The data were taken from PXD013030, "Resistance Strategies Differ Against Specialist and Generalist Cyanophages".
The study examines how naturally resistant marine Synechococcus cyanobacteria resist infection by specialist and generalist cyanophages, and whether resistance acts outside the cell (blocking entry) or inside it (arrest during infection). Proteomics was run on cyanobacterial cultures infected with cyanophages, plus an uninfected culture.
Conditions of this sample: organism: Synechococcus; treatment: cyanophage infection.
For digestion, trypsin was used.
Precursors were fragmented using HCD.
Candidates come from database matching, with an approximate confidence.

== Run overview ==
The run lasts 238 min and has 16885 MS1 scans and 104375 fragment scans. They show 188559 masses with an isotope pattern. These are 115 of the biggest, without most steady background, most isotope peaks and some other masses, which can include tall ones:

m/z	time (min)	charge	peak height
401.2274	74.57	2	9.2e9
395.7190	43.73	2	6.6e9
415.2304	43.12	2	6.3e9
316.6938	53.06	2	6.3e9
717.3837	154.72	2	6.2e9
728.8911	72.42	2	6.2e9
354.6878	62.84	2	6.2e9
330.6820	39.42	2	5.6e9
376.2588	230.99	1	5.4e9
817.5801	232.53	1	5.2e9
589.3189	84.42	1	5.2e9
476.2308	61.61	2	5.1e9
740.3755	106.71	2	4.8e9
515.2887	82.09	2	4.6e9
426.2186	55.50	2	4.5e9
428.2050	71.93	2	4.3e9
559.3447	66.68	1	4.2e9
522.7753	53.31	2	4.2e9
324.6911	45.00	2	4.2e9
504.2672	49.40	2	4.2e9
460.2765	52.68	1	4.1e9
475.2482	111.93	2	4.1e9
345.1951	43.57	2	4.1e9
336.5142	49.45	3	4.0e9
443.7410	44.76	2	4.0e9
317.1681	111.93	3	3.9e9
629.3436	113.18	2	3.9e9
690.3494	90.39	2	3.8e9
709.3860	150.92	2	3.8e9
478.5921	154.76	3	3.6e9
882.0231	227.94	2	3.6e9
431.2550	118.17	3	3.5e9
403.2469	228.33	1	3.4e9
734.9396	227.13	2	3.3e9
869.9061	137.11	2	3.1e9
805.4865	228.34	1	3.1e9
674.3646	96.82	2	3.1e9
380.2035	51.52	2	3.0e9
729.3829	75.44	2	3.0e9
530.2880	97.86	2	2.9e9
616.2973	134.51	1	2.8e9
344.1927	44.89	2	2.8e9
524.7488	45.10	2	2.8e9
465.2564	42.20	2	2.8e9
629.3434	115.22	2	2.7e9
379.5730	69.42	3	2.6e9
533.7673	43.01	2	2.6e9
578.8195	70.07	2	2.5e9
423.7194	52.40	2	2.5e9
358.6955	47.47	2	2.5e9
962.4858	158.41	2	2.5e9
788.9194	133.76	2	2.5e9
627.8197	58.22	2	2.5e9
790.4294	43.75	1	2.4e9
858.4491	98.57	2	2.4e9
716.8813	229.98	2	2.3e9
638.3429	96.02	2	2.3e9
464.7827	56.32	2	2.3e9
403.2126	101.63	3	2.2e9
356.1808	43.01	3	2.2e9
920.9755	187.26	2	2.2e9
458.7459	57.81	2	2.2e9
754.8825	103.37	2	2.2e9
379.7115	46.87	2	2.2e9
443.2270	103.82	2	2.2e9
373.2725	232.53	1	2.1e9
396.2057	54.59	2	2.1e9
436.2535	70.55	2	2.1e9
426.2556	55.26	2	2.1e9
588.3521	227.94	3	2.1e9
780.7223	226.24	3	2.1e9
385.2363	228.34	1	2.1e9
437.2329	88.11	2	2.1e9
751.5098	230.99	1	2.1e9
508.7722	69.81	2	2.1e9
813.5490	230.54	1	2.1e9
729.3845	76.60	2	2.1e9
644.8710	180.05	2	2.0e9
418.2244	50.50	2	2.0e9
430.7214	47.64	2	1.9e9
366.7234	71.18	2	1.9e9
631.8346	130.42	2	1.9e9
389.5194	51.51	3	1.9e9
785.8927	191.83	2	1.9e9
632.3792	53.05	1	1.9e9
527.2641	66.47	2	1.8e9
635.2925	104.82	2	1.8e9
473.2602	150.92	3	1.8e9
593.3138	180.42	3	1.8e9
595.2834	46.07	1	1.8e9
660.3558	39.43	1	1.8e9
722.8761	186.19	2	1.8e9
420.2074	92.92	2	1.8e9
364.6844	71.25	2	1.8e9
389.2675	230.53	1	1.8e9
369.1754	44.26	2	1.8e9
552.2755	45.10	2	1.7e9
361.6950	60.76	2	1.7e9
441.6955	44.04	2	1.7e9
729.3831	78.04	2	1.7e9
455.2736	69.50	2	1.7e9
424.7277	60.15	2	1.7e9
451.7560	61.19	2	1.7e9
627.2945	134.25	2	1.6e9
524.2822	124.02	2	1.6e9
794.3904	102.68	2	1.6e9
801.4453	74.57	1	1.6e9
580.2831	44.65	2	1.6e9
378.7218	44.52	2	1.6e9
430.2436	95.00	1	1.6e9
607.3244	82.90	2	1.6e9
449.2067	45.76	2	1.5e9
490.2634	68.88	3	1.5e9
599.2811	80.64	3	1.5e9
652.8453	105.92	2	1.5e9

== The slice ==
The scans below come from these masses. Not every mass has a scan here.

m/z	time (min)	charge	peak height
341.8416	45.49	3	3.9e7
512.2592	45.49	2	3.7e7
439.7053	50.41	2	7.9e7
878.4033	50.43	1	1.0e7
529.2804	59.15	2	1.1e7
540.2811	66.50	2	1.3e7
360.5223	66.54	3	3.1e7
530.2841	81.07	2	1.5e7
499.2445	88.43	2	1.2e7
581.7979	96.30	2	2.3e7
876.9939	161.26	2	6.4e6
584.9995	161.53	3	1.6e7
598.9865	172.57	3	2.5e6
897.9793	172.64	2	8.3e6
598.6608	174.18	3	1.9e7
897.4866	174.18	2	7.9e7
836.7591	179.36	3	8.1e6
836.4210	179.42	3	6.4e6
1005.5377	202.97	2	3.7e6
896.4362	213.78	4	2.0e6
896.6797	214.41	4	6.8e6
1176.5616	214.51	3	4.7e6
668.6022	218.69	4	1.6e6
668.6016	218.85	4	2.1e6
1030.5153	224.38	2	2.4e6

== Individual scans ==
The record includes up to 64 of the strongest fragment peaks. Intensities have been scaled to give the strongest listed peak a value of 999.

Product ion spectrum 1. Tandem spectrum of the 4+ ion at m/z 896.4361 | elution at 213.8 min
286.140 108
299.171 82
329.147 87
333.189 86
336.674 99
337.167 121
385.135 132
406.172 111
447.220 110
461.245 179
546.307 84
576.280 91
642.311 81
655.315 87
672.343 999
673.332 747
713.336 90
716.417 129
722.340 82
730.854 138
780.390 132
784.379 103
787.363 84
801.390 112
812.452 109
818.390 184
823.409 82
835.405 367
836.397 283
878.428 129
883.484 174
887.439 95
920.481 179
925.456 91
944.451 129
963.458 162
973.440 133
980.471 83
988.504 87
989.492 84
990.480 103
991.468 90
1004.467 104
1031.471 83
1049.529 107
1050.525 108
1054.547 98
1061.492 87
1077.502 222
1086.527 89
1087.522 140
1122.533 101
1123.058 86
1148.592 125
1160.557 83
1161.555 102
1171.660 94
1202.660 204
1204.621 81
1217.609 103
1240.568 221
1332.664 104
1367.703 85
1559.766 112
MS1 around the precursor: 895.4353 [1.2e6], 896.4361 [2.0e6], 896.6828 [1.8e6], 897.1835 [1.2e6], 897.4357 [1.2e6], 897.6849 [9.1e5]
Ranked matches:
1) LEAAEK[Carbamidomethyl]LAGNYDQVAQEAVDAVYNQYPNGATGR (outside chance)
2) [Carbamidomethyl]-LEAAEKLAGNYDQVAQEAVDAVYNQYPNGATGR (outside chance)
3) LEAAE[Carbamidomethyl]KLAGNYDQVAQEAVDAVYNQYPNGATGR (outside chance)
4) LE[Carbamidomethyl]AAEKLAGNYDQVAQEAVDAVYNQYPNGATGR (outside chance)
Matched peaks under the best match:
- 333.189: y3
- 461.245: y5
- 672.343: y7
- 336.674: y7^2+
- 835.405: y8
- 963.458: y9
- 1077.502: y10
- 1240.568: y11
- 812.452: b7
- 883.484: b8
- 1054.547: b10
- 1217.609: b11
- 730.854: b13^2+
- 1559.766: b14
- 780.390: b14^2+
- 944.451: b17^2+
- 1122.533: b21^2+
- 655.315: y7-NH3
- 818.390: y8-NH3
- 722.340: b13-NH3^2+
- 286.140: internal AVD
- 299.171: internal QVA
- 329.147: internal AQE
- 406.172: internal YNQ

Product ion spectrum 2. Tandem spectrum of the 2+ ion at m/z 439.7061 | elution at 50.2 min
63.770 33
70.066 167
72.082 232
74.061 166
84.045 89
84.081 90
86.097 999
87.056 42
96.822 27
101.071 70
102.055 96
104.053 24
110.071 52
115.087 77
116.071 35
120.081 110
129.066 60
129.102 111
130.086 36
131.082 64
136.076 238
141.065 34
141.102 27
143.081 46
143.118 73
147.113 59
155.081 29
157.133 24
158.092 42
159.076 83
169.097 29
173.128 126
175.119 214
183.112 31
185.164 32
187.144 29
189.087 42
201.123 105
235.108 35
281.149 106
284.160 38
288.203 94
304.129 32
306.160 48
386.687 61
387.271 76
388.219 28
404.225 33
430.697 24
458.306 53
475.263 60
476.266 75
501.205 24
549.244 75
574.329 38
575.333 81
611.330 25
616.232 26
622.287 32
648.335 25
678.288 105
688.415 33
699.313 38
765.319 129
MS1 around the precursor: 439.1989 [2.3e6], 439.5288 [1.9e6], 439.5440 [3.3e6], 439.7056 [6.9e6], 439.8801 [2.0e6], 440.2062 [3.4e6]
Ranked matches:
1) LSENEMR (secure)
Matched peaks:
- 175.119: y1
- 306.160: y2
- 549.244: y4
- 678.288: y5
- 765.319: y6
- 201.123: b2
- 158.092: y1-NH3
- 183.112: b2-H2O
- 173.128: a2
- 430.697: precursor-H2O^2+
- 84.045: immonium E-H2O
- 86.097: immonium L/I
- 87.056: immonium N
- 102.055: immonium E
- 104.053: immonium M

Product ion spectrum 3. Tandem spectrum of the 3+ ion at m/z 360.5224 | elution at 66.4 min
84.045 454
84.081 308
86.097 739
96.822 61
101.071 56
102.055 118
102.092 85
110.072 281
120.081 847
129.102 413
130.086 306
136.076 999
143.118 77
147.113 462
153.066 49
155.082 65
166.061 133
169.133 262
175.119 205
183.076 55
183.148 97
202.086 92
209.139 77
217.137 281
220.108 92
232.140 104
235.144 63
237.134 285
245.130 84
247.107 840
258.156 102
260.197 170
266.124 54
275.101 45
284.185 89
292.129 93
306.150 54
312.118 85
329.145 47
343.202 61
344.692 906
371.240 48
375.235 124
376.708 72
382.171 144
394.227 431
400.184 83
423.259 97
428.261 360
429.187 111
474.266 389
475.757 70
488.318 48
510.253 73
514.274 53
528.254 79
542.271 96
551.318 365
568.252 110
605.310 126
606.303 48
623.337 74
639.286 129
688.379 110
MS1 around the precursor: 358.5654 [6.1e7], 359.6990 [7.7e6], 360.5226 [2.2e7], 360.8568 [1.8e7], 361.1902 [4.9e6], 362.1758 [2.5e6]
Ranked matches:
1) EYVHGAYLK (secure)
Matched peaks:
- 147.113: y1
- 260.197: y2
- 423.259: y3
- 551.318: y5
- 688.379: y6
- 344.692: y6^2+
- 394.227: y7^2+
- 475.757: y8^2+
- 129.102: y1-H2O
- 130.086: y1-NH3
- 275.101: b2-H2O
- 568.252: b5-H2O
- 639.286: b6-H2O
- 102.055: a1
- 209.139: internal VH-CO
- 237.134: internal VH
- 266.124: internal HGA
- 292.129: internal GAY
- 429.187: internal HGAY
- 84.045: immonium E-H2O
- 84.081: immonium K-NH3
- 86.097: immonium L/I
- 110.072: immonium H
- 136.076: immonium Y

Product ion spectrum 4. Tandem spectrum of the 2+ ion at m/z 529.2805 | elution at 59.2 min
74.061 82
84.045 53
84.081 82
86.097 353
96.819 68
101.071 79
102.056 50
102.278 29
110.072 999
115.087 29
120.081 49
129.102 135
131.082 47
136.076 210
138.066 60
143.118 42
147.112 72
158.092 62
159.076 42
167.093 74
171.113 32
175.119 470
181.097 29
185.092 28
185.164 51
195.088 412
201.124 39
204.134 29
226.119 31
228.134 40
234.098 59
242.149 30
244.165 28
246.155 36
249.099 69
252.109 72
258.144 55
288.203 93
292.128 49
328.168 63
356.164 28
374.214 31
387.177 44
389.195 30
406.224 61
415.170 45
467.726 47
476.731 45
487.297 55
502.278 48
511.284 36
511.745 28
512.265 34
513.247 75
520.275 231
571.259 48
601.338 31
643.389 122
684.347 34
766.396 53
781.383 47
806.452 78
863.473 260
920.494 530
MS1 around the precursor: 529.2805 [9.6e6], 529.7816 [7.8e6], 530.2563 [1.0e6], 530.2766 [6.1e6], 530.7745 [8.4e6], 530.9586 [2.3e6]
Ranked matches:
1) HGGYGVIQAR (secure)
Matched peaks:
- 175.119: y1
- 246.155: y2
- 374.214: y3
- 487.297: y4
- 643.389: y6
- 806.452: y7
- 863.473: y8
- 920.494: y9
- 195.088: b2
- 252.109: b3
- 415.170: b4
- 571.259: b6
- 684.347: b7
- 158.092: y1-NH3
- 234.098: b3-H2O
- 167.093: a2
- 387.177: a4
- 520.275: precursor-H2O^2+
- 242.149: internal IQ
- 84.045: immonium Q-NH3
- 86.097: immonium L/I
- 101.071: immonium Q
- 110.072: immonium H
- 136.076: immonium Y

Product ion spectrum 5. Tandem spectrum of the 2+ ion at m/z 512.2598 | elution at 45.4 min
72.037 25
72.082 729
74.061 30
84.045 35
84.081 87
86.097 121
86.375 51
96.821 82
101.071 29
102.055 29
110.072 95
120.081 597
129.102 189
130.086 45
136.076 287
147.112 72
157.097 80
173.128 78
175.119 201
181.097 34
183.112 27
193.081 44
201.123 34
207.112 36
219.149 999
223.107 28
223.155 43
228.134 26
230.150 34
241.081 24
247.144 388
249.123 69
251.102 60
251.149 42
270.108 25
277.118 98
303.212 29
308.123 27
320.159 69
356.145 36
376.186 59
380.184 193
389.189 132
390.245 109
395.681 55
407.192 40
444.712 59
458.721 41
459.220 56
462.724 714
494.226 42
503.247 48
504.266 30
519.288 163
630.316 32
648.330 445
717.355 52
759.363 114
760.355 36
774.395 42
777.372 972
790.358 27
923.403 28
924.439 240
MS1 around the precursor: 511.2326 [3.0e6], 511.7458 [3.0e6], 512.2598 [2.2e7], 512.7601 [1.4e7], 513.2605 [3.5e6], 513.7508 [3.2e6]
Ranked matches:
1) VFEEESKR (secure)
Matched peaks:
- 175.119: y1
- 303.212: y2
- 390.245: y3
- 519.288: y4
- 648.330: y5
- 777.372: y6
- 389.189: y6^2+
- 924.439: y7
- 462.724: y7^2+
- 247.144: b2
- 376.186: b3
- 630.316: y5-H2O
- 759.363: y6-H2O
- 380.184: y6-H2O^2+
- 219.149: a2
- 249.123: internal FE-CO
- 277.118: internal FE
- 72.082: immonium V
- 84.045: immonium E-H2O
- 84.081: immonium K-NH3
- 102.055: immonium E
- 120.081: immonium F

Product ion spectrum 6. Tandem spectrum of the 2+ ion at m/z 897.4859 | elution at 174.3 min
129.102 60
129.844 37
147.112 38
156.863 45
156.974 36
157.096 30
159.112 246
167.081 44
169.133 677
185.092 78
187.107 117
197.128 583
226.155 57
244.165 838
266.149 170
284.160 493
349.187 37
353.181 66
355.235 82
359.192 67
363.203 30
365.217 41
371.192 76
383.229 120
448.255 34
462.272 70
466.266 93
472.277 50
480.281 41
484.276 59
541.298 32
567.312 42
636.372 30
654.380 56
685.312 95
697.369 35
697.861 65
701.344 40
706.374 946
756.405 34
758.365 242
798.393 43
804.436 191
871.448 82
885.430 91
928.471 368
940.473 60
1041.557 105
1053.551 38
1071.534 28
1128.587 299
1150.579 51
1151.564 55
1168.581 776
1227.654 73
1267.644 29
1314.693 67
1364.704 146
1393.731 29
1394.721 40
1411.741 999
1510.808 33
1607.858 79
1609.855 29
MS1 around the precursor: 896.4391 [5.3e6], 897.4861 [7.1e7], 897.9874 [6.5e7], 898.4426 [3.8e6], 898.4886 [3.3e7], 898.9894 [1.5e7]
Ranked matches:
1) SVPVPSVSLGLGNDLDPK (secure)
Matched peaks:
- 147.112: y1
- 244.165: y2
- 359.192: y3
- 472.277: y4
- 701.344: y6
- 758.365: y7
- 871.448: y8
- 928.471: y9
- 1041.557: y10
- 1128.587: y11
- 1227.654: y12
- 1314.693: y13
- 1411.741: y14
- 706.374: y14^2+
- 1510.808: y15
- 1607.858: y16
- 804.436: y16^2+
- 187.107: b2
- 284.160: b3
- 383.229: b4
- 480.281: b5
- 567.312: b6
- 129.102: y1-H2O
- 226.155: y2-H2O
- 1393.731: y14-H2O
- 1394.721: y14-NH3
- 697.369: y14-H2O^2+
- 697.861: y14-NH3^2+
- 266.149: b3-H2O
- 365.217: b4-H2O
- 462.272: b5-H2O
- 159.112: a2
- 355.235: a4
- 157.096: internal PS-CO
- 167.081: internal PS-H2O
- 169.133: internal VP-CO
- 185.092: internal PS
- 197.128: internal VP
- 371.192: internal PSVS
- 484.276: internal PSVSL
- 541.298: internal PSVSLG

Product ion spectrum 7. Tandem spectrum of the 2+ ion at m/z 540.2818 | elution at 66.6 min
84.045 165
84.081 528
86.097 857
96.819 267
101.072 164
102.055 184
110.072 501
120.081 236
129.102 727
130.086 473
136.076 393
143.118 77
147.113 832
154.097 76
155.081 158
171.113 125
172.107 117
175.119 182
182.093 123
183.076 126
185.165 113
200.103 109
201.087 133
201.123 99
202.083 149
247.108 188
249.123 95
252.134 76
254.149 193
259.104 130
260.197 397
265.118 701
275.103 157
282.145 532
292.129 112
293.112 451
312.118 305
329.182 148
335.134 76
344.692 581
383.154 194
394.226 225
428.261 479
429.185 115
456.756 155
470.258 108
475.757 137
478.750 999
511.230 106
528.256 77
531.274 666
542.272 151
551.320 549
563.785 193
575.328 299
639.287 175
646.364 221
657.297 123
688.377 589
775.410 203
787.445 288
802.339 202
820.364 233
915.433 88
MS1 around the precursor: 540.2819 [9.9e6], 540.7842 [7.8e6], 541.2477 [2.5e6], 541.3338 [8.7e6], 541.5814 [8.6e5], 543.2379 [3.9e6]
The same neutral mass as scan 3, in a different charge state and at about the same time. The peaks in common include scan 3's y1, y2, y5, y6, y6^2+, y7^2+ and y8^2+.
Ranked matches:
1) EYVHGAYLK (secure)
Matched peaks:
- 147.113: y1
- 260.197: y2
- 551.320: y5
- 688.377: y6
- 344.692: y6^2+
- 787.445: y7
- 394.226: y7^2+
- 475.757: y8^2+
- 293.112: b2
- 657.297: b6
- 820.364: b7
- 129.102: y1-H2O
- 130.086: y1-NH3
- 275.103: b2-H2O
- 511.230: b4-H2O
- 639.287: b6-H2O
- 915.433: b8-H2O
- 102.055: a1
- 265.118: a2
- 531.274: precursor-H2O^2+
- 292.129: internal GAY
- 429.185: internal HGAY
- 84.045: immonium E-H2O
- 84.081: immonium K-NH3
- 86.097: immonium L/I
- 110.072: immonium H
- 136.076: immonium Y

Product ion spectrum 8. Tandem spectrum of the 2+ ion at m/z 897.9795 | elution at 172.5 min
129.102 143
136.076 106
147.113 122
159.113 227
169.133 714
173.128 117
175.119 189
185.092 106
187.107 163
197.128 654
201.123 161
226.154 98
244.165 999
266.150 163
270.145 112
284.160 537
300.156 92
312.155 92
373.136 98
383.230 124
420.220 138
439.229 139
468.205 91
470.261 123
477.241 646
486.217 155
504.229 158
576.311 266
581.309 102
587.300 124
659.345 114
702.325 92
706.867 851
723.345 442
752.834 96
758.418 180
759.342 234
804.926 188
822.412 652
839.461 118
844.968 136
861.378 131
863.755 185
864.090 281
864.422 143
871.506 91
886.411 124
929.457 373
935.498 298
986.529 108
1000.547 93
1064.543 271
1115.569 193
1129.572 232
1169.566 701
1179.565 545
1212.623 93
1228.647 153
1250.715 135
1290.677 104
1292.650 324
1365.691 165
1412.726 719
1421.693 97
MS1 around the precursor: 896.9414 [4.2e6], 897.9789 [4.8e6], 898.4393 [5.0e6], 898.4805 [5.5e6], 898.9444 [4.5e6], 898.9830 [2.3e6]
Relative to scan 6, the neutral mass is about 0.99 Da heavier. The peaks in common include scan 6's b2, b3, b4, y1 and y2. Moved by the same mass: that scan's y6 to 702.325, y9 to 929.457, y11 to 1129.572, y12 to 1228.647, y14 to 1412.726.
Ranked matches:
1) SVPVPSVSLGLGN[Deamidated]DLDPK (secure)
Matched peaks:
- 147.113: y1
- 244.165: y2
- 587.300: y5
- 702.325: y6
- 929.457: y9
- 1129.572: y11
- 1228.647: y12
- 1412.726: y14
- 706.867: y14^2+
- 804.926: y16^2+
- 187.107: b2
- 284.160: b3
- 383.230: b4
- 129.102: y1-H2O
- 226.154: y2-H2O
- 266.150: b3-H2O
- 159.113: a2

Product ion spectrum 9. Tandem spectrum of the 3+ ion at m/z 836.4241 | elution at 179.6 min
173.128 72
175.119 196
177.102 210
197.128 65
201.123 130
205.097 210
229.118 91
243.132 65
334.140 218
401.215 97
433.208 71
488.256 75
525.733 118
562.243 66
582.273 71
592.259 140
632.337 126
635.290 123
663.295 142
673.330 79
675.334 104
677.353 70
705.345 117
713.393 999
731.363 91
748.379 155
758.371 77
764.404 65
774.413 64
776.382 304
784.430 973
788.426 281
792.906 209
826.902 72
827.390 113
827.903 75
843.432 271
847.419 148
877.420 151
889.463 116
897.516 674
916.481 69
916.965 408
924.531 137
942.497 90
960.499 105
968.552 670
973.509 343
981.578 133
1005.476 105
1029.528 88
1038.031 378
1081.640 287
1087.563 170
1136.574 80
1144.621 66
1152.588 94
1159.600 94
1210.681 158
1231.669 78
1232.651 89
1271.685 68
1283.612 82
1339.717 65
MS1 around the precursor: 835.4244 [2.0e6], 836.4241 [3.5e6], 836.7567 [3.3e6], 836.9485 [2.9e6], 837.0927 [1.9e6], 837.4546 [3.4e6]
Ranked matches:
1) GFEVELFTGRPDGTNVGVASEVAR (secure)
Matched peaks:
- 175.119: y1
- 632.337: y6
- 788.426: y8
- 1159.600: y12
- 764.404: y15^2+
- 792.906: y16^2+
- 843.432: y17^2+
- 916.965: y18^2+
- 973.509: y19^2+
- 1038.031: y20^2+
- 1087.563: y21^2+
- 205.097: b2
- 334.140: b3
- 433.208: b4
- 675.334: b6
- 1136.574: b10
- 713.393: y7-H2O
- 177.102: a2
- 201.123: internal EV-CO
- 229.118: internal EV
- 243.132: internal EL
Probably co-isolated: LGYEELALAPEQALR (2+), giving b5 592.259, b6 705.345, b7 776.382, y7 784.430, b8 889.463, y8 897.516, b9 960.499, y9 968.552, y10 1081.640, y11 1210.681, y12 1339.717

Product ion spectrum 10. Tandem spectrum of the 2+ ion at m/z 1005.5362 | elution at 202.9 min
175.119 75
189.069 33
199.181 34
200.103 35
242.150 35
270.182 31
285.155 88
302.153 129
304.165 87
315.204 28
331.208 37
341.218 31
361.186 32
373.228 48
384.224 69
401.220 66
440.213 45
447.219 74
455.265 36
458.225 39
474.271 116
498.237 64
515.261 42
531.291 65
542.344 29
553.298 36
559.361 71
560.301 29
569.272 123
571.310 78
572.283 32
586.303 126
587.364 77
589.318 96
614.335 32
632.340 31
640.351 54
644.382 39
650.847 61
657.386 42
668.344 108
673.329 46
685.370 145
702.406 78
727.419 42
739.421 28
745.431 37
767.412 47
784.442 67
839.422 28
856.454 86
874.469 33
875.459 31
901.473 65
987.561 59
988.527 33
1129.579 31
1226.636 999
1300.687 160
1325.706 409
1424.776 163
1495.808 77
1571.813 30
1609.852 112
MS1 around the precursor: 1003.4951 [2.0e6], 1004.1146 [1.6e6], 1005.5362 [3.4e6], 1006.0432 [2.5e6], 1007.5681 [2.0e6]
Ranked matches:
1) MGLVNAVVPLDQLEAEGVR (secure)
Matched peaks:
- 175.119: y1
- 331.208: y3
- 531.291: y5
- 901.473: y8
- 1129.579: y10
- 1226.636: y11
- 1325.706: y12
- 1424.776: y13
- 1495.808: y14
- 1609.852: y15
- 189.069: b2
- 302.153: b3
- 401.220: b4
- 515.261: b5
- 586.303: b6
- 685.370: b7
- 784.442: b8
- 498.237: b5-NH3
- 569.272: b6-NH3
- 668.344: b7-NH3
- 767.412: b8-NH3
- 373.228: a4
- 242.150: internal QL
- 270.182: internal GLV
- 285.155: internal VNA
- 384.224: internal GLVN

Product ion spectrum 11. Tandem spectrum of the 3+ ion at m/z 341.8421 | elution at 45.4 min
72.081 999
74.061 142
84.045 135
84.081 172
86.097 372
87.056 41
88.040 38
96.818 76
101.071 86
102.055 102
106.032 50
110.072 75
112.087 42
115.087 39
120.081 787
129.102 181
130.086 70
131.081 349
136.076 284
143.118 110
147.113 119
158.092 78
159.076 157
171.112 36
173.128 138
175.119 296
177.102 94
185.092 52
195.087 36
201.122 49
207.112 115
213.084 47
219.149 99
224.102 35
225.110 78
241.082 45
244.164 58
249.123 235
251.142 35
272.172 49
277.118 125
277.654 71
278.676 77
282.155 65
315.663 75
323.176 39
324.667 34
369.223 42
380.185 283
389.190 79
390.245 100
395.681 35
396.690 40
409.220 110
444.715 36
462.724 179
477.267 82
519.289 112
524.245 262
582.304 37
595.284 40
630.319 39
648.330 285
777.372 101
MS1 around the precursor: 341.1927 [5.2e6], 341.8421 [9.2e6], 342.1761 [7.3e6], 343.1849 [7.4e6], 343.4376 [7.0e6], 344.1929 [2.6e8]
The same neutral mass as scan 5, in a different charge state and at about the same time. Shared peaks include that scan's y1, y3, y4, y5, y6, y6^2+ and y7^2+.
Ranked matches:
1) VFEEESKR (secure)
Matched peaks:
- 175.119: y1
- 390.245: y3
- 519.289: y4
- 648.330: y5
- 324.667: y5^2+
- 777.372: y6
- 389.190: y6^2+
- 462.724: y7^2+
- 158.092: y1-NH3
- 251.142: y4-H2O^2+
- 630.319: y5-H2O
- 315.663: y5-H2O^2+
- 380.185: y6-H2O^2+
- 219.149: a2
- 249.123: internal FE-CO
- 277.118: internal FE
- 72.081: immonium V
- 84.045: immonium E-H2O
- 84.081: immonium K-NH3
- 102.055: immonium E
- 112.087: immonium R-NH3
- 120.081: immonium F

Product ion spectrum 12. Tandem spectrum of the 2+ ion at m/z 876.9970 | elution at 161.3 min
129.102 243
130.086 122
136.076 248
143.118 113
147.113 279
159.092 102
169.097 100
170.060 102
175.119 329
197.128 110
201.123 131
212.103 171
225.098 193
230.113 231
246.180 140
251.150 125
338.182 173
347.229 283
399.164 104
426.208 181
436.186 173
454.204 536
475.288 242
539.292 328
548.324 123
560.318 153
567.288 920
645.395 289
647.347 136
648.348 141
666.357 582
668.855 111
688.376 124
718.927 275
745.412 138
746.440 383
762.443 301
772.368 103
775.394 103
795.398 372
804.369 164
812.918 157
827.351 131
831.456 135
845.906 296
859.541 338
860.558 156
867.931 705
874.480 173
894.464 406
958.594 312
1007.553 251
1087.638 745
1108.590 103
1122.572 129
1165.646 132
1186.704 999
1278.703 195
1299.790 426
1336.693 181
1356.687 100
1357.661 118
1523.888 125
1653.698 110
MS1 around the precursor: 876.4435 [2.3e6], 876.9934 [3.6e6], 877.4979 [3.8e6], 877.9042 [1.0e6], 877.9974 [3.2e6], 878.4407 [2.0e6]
Ranked matches:
1) TQSHLVEVLTGIQTVK (secure)
Matched peaks:
- 147.113: y1
- 246.180: y2
- 347.229: y3
- 475.288: y4
- 645.395: y6
- 746.440: y7
- 958.594: y9
- 1087.638: y10
- 1186.704: y11
- 1299.790: y12
- 718.927: y13^2+
- 1523.888: y14
- 762.443: y14^2+
- 230.113: b2
- 454.204: b4
- 567.288: b5
- 666.357: b6
- 795.398: b7
- 894.464: b8
- 1007.553: b9
- 1108.590: b10
- 1278.703: b12
- 129.102: y1-H2O
- 130.086: y1-NH3
- 212.103: b2-H2O
- 648.348: b6-H2O
- 426.208: a4
- 539.292: a5
- 201.123: internal TV
- 225.098: internal SH
- 251.150: internal HL
- 338.182: internal SHL

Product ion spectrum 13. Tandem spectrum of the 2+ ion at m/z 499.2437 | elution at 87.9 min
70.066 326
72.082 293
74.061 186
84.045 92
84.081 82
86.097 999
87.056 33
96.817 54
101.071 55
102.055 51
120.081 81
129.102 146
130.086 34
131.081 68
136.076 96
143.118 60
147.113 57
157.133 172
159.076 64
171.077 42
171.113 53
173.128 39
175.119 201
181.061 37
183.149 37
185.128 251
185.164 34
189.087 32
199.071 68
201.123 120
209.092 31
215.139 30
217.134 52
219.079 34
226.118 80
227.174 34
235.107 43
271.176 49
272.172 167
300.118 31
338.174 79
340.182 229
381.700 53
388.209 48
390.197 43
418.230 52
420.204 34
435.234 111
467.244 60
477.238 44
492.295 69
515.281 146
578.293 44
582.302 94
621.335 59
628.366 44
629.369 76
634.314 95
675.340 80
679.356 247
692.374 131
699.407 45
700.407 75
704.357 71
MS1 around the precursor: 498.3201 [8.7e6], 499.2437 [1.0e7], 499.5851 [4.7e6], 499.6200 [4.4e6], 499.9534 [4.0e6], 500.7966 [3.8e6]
Ranked matches:
1) ESTPFYPR via the M+1 peak (probable)
2) SAM[Oxidation]AEGLFR (outside chance)
Matched peaks under the best match:
- 175.119: y1
- 272.172: y2
- 435.234: y3
- 582.302: y4
- 679.356: y5
- 340.182: y5^2+
- 381.700: y6-H2O^2+
- 199.071: b2-H2O
- 300.118: b3-H2O
- 102.055: a1
- 189.087: a2
- 70.066: immonium P
- 74.061: immonium T
- 84.045: immonium E-H2O
- 120.081: immonium F
- 136.076: immonium Y

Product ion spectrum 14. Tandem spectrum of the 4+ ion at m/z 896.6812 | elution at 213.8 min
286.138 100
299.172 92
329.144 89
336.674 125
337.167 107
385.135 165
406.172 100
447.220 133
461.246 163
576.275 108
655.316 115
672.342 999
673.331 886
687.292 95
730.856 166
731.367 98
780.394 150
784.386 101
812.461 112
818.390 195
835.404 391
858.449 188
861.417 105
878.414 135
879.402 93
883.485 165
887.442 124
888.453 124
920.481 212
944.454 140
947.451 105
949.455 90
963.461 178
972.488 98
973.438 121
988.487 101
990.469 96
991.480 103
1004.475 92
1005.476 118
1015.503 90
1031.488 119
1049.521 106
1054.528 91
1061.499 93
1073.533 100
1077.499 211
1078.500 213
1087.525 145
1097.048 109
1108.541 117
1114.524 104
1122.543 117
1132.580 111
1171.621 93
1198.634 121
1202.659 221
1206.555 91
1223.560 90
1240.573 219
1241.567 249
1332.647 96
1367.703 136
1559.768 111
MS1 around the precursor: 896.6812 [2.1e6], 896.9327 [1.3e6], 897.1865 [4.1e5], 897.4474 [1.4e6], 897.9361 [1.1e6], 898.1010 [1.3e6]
Ranked matches: unassigned

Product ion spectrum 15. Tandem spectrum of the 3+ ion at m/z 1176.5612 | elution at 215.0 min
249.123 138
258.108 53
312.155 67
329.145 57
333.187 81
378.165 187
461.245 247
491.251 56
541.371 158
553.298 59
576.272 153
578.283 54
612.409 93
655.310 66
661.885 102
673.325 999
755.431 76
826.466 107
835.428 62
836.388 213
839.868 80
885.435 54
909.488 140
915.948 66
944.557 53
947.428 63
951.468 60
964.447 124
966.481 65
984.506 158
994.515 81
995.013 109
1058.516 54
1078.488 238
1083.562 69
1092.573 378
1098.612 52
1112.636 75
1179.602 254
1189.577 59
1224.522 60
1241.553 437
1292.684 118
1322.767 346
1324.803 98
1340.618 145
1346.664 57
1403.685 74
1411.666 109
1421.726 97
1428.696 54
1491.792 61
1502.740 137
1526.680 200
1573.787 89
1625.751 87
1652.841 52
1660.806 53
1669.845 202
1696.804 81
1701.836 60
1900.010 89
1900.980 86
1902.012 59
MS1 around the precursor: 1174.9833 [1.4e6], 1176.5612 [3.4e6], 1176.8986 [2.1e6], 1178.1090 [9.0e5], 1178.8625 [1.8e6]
Ranked matches:
1) LEAAEKLAGNYDQVAQEAVDAVYNQYPN[Deamidated]GATGR via the M+1 peak (probable)
Matched peaks:
- 333.187: y3
- 461.245: y5
- 576.272: y6
- 673.325: y7
- 836.388: y8
- 964.447: y9
- 1078.488: y10
- 1241.553: y11
- 1340.618: y12
- 1411.666: y13
- 1526.680: y14
- 1625.751: y15
- 1696.804: y16
- 755.431: b7
- 826.466: b8
- 1403.685: b13
- 1502.740: b14
- 1573.787: b15
- 1701.836: b16
- 915.948: b17^2+
- 951.468: b18^2+
- 1058.516: b20^2+
- 655.310: y7-H2O
- 947.428: y9-NH3
- 1224.522: y11-NH3
- 258.108: internal QE
- 329.145: internal AQE

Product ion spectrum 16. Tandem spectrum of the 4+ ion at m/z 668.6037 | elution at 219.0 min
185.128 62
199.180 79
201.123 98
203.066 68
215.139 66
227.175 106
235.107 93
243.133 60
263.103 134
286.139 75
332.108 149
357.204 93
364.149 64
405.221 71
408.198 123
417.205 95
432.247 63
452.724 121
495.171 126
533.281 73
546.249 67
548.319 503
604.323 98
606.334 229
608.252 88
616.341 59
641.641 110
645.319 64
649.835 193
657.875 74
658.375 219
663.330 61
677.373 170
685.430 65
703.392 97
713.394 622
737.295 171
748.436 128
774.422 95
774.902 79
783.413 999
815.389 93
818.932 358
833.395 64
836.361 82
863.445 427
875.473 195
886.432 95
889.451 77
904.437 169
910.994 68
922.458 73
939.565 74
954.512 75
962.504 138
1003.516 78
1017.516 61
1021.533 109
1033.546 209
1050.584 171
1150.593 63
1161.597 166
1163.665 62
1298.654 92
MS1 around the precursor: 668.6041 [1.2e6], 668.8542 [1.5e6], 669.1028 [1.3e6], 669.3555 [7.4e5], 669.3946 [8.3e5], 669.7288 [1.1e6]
Ranked matches:
1) FDTVTVTSALAPAVHQAVGEAGFNLR (secure)
Matched peaks:
- 606.334: y5
- 677.373: y6
- 863.445: y8
- 962.504: y9
- 1033.546: y10
- 1161.597: y11
- 1298.654: y12
- 649.835: y12^2+
- 783.413: y15^2+
- 818.932: y16^2+
- 875.473: y17^2+
- 910.994: y18^2+
- 954.512: y19^2+
- 703.392: y21^3+
- 263.103: b2
- 364.149: b3
- 663.330: b6
- 922.458: b9
- 774.902: y15-NH3^2+
- 546.249: b5-H2O
- 645.319: b6-H2O
- 833.395: b8-H2O
- 904.437: b9-H2O
- 1017.516: b10-H2O
- 235.107: a2
- 185.128: internal AL
- 201.123: internal TV
- 286.139: internal VGE
- 533.281: internal PAVHQ
- 604.323: internal PAVHQA

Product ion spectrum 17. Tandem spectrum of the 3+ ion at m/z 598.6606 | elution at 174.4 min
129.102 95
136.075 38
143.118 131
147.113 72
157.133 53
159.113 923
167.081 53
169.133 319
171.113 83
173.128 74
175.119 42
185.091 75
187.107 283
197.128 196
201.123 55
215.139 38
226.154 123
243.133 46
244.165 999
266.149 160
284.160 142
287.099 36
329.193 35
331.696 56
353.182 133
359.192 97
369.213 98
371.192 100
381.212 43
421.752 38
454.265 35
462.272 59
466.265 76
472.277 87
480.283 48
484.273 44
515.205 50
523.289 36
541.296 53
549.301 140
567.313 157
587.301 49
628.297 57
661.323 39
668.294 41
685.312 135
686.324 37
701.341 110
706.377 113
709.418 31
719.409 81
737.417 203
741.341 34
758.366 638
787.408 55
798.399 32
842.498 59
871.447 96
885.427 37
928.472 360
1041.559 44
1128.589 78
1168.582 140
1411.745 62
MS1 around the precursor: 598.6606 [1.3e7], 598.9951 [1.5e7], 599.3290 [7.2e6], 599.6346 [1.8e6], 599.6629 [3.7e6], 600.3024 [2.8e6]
Same neutral mass as scan 6, in a different charge state and at about the same time. The peaks in common include scan 6's y6, y7, y8, y9, y10, y11, y14 and y14^2+.
Ranked matches:
1) SVPVPSVSLGLGNDLDPK (secure)
Matched peaks:
- 147.113: y1
- 244.165: y2
- 359.192: y3
- 472.277: y4
- 587.301: y5
- 701.341: y6
- 758.366: y7
- 871.447: y8
- 928.472: y9
- 1041.559: y10
- 1128.589: y11
- 1411.745: y14
- 706.377: y14^2+
- 187.107: b2
- 284.160: b3
- 480.283: b5
- 567.313: b6
- 129.102: y1-H2O
- 226.154: y2-H2O
- 454.265: y4-H2O
- 741.341: y7-NH3
- 266.149: b3-H2O
- 462.272: b5-H2O
- 549.301: b6-H2O
- 159.113: a2
- 143.118: internal LG-CO
- 167.081: internal PS-H2O
- 169.133: internal VP-CO
- 171.113: internal LG
- 173.128: internal SL-CO
- 185.091: internal PS
- 197.128: internal VP
- 201.123: internal SL
- 287.099: internal GND
- 371.192: internal PSVS
- 381.212: internal PVPS
- 484.273: internal PSVSL
- 541.296: internal PSVSLG

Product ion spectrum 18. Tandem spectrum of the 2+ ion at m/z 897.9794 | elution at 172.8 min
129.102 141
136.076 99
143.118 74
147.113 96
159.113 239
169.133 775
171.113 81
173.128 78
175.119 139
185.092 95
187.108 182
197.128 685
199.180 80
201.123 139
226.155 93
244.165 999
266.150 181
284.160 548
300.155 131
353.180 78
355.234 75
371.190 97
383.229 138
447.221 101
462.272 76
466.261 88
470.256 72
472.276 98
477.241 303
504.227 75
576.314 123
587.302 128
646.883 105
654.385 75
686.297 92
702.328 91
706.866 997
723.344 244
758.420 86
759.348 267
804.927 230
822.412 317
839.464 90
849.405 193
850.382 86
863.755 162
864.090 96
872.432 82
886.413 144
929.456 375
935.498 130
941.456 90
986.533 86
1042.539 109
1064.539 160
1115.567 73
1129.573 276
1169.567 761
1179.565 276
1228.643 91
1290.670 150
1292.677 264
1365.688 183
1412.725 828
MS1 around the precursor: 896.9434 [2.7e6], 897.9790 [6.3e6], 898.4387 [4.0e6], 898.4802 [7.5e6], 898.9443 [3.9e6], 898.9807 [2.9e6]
Same precursor as scan 8 and at about the same time. The peaks in common include scan 8's y5, y6, y9, y11, y12, y14, y14^2+ and y16^2+.
Ranked matches:
1) SVPVPSVSLGLGN[Deamidated]DLDPK (secure)
Matched peaks:
- 147.113: y1
- 244.165: y2
- 472.276: y4
- 587.302: y5
- 702.328: y6
- 759.348: y7
- 872.432: y8
- 929.456: y9
- 1042.539: y10
- 1129.573: y11
- 1228.643: y12
- 1412.725: y14
- 706.866: y14^2+
- 804.927: y16^2+
- 187.108: b2
- 284.160: b3
- 383.229: b4
- 129.102: y1-H2O
- 226.155: y2-H2O
- 266.150: b3-H2O
- 462.272: b5-H2O
- 159.113: a2
- 355.234: a4
- 143.118: internal LG-CO
- 169.133: internal VP-CO
- 171.113: internal LG
- 173.128: internal SL-CO
- 185.092: internal PS
- 197.128: internal VP
- 201.123: internal SL
- 371.190: internal PSVS

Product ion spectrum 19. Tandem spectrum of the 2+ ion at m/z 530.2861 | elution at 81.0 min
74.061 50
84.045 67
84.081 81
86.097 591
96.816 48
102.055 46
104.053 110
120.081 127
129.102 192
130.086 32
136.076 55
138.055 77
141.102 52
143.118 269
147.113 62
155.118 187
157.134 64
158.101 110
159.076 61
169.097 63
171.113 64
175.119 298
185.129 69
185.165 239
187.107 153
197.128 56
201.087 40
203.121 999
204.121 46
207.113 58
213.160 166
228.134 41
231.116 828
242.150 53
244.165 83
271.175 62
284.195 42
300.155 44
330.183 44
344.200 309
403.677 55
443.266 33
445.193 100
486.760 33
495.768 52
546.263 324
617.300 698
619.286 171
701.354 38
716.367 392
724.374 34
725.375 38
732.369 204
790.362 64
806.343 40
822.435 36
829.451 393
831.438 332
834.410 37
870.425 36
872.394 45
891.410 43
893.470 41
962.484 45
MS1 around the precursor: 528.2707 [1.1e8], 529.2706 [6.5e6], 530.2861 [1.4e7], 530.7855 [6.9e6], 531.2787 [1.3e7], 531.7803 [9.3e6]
Ranked matches:
1) MVLVAGANER (secure)
Matched peaks:
- 175.119: y1
- 546.263: y5
- 617.300: y6
- 716.367: y7
- 829.451: y8
- 231.116: b2
- 344.200: b3
- 443.266: b4
- 203.121: a2
- 143.118: internal VA-CO
- 171.113: internal VA
- 185.165: internal VL-CO
- 213.160: internal VL
- 228.134: internal VAG
- 284.195: internal LVA
- 84.045: immonium E-H2O
- 86.097: immonium L/I
- 102.055: immonium E
- 104.053: immonium M
Probably co-isolated: VMVIC[Carbamidomethyl]TNPK (2+), giving y1 147.113, y2 244.165, b3 330.183, y5 619.286, y6 732.369, y7 831.438, y8 962.484

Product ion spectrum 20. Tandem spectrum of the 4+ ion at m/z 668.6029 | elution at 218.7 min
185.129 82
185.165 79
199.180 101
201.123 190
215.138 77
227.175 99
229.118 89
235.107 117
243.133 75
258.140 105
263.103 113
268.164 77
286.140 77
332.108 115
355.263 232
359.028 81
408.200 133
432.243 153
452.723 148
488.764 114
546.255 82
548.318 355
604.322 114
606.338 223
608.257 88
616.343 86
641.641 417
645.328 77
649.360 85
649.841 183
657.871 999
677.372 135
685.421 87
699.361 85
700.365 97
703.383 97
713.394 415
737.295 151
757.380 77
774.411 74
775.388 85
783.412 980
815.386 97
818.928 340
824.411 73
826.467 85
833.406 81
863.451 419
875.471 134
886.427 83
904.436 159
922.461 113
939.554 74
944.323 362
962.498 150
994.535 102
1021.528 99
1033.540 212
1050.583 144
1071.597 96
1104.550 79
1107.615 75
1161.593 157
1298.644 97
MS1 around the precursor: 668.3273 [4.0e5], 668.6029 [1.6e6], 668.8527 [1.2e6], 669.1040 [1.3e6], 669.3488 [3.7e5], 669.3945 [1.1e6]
The same precursor as scan 16 and at about the same time. The peaks in common include scan 16's y10, y11, y12, y12^2+, y15^2+, y16^2+, y17^2+ and y21^3+.
Ranked matches:
1) FDTVTVTSALAPAVHQAVGEAGFNLR (secure)
Matched peaks:
- 606.338: y5
- 677.372: y6
- 863.451: y8
- 962.498: y9
- 1033.540: y10
- 1161.593: y11
- 1298.644: y12
- 649.841: y12^2+
- 699.361: y13^2+
- 783.412: y15^2+
- 818.928: y16^2+
- 875.471: y17^2+
- 703.383: y21^3+
- 263.103: b2
- 922.461: b9
- 774.411: y15-H2O^2+
- 546.255: b5-H2O
- 645.328: b6-H2O
- 833.406: b8-H2O
- 904.436: b9-H2O
- 235.107: a2
- 268.164: internal PAV
- 286.140: internal VGE
- 604.322: internal PAVHQA

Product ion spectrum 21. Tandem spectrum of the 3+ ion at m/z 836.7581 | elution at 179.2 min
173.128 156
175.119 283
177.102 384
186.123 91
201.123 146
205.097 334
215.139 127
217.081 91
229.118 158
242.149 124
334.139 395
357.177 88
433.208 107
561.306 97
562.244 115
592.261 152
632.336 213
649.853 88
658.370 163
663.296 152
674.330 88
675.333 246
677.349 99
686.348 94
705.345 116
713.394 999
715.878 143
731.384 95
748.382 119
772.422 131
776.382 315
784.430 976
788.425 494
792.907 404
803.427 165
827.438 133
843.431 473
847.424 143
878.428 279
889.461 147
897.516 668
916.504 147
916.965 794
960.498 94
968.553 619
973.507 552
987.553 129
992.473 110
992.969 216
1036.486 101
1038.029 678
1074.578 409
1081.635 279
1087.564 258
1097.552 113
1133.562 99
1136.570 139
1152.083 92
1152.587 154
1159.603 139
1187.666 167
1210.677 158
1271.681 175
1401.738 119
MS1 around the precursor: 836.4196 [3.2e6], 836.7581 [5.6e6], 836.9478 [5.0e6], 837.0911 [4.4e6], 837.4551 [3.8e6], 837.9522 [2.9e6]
Ranked matches:
1) GFEVELFTGRPDGTNVGVASEVAR via the M+1 peak (secure)
Matched peaks:
- 175.119: y1
- 632.336: y6
- 788.425: y8
- 1159.603: y12
- 686.348: y14^2+
- 792.907: y16^2+
- 843.431: y17^2+
- 916.965: y18^2+
- 973.507: y19^2+
- 1038.029: y20^2+
- 1087.564: y21^2+
- 1152.083: y22^2+
- 205.097: b2
- 334.139: b3
- 433.208: b4
- 675.333: b6
- 1136.570: b10
- 713.394: y7-H2O
- 177.102: a2
- 201.123: internal EV-CO
- 217.081: internal SE
- 229.118: internal EV
- 1152.587: y22^2+ isotope

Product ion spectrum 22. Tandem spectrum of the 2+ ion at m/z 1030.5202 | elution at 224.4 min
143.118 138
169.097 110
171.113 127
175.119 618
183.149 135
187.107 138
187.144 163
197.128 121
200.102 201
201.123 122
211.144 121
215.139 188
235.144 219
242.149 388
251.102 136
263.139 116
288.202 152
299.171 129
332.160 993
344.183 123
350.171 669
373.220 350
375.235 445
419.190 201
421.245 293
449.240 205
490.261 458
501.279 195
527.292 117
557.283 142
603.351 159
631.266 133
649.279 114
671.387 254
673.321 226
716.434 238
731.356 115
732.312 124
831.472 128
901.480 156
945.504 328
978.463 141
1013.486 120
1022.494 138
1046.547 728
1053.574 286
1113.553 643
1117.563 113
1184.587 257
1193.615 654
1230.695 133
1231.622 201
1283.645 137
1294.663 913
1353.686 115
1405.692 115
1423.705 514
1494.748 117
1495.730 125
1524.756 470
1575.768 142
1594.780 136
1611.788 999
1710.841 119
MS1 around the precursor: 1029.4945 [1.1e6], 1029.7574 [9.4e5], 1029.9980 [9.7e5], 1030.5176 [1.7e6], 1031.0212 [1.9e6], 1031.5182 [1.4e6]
Ranked matches:
1) VSYVSTETFTNDLIDSIR (probable)
Matched peaks:
- 175.119: y1
- 288.202: y2
- 375.235: y3
- 490.261: y4
- 603.351: y5
- 716.434: y6
- 945.504: y8
- 1046.547: y9
- 1193.615: y10
- 1294.663: y11
- 1423.705: y12
- 1524.756: y13
- 1611.788: y14
- 1710.841: y15
- 187.107: b2
- 350.171: b3
- 449.240: b4
- 1405.692: y12-H2O
- 169.097: b2-H2O
- 332.160: b3-H2O
- 421.245: a4
- 201.123: internal SI
- 235.144: internal YV-CO
- 251.102: internal SY
- 263.139: internal YV

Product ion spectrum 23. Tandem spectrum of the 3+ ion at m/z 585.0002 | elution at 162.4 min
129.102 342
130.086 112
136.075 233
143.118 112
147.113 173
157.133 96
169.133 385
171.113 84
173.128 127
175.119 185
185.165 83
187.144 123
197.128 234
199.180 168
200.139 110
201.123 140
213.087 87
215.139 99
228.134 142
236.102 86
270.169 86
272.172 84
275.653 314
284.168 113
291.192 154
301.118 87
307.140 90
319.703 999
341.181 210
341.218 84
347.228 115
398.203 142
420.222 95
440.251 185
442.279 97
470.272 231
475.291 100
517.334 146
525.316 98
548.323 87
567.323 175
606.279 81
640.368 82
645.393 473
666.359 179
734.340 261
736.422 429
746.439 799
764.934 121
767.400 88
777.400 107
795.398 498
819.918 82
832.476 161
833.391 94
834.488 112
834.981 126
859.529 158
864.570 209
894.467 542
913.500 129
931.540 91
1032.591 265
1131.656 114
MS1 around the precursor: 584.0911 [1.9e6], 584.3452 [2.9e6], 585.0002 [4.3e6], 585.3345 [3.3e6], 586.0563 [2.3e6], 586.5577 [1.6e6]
The same neutral mass as scan 12, in a different charge state. Recurring here: scan 12's b6, b7, b8, y1, y3, y4, y6 and y7.
Ranked matches:
1) TQSHLVEVLTGIQTVK (secure)
Matched peaks:
- 147.113: y1
- 347.228: y3
- 475.291: y4
- 645.393: y6
- 746.439: y7
- 859.529: y8
- 666.359: b6
- 795.398: b7
- 398.203: b7^2+
- 894.467: b8
- 129.102: y1-H2O
- 130.086: y1-NH3
- 213.087: b2-NH3
- 767.400: a7

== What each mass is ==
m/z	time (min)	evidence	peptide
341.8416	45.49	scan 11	VFEEESKR
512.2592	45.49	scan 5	VFEEESKR
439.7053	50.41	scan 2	LSENEMR
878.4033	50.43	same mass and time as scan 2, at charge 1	LSENEMR
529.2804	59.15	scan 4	HGGYGVIQAR
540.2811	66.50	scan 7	EYVHGAYLK
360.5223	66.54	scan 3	EYVHGAYLK
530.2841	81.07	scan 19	MVLVAGANER
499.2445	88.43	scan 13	ESTPFYPR via the M+1 peak
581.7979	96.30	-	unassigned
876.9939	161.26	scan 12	TQSHLVEVLTGIQTVK
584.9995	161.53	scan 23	TQSHLVEVLTGIQTVK
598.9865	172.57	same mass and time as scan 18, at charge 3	SVPVPSVSLGLGN[Deamidated]DLDPK
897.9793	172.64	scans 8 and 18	SVPVPSVSLGLGN[Deamidated]DLDPK
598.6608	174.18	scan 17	SVPVPSVSLGLGNDLDPK
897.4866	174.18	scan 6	SVPVPSVSLGLGNDLDPK
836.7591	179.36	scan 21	GFEVELFTGRPDGTNVGVASEVAR via the M+1 peak
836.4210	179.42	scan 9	GFEVELFTGRPDGTNVGVASEVAR
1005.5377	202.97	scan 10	MGLVNAVVPLDQLEAEGVR
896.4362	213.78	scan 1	LEAAEK[Carbamidomethyl]LAGNYDQVAQEAVDAVYNQYPNGATGR (only a guess)
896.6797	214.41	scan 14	unassigned
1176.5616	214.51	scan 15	LEAAEKLAGNYDQVAQEAVDAVYNQYPN[Deamidated]GATGR via the M+1 peak
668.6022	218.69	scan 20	FDTVTVTSALAPAVHQAVGEAGFNLR
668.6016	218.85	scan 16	FDTVTVTSALAPAVHQAVGEAGFNLR
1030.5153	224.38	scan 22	VSYVSTETFTNDLIDSIR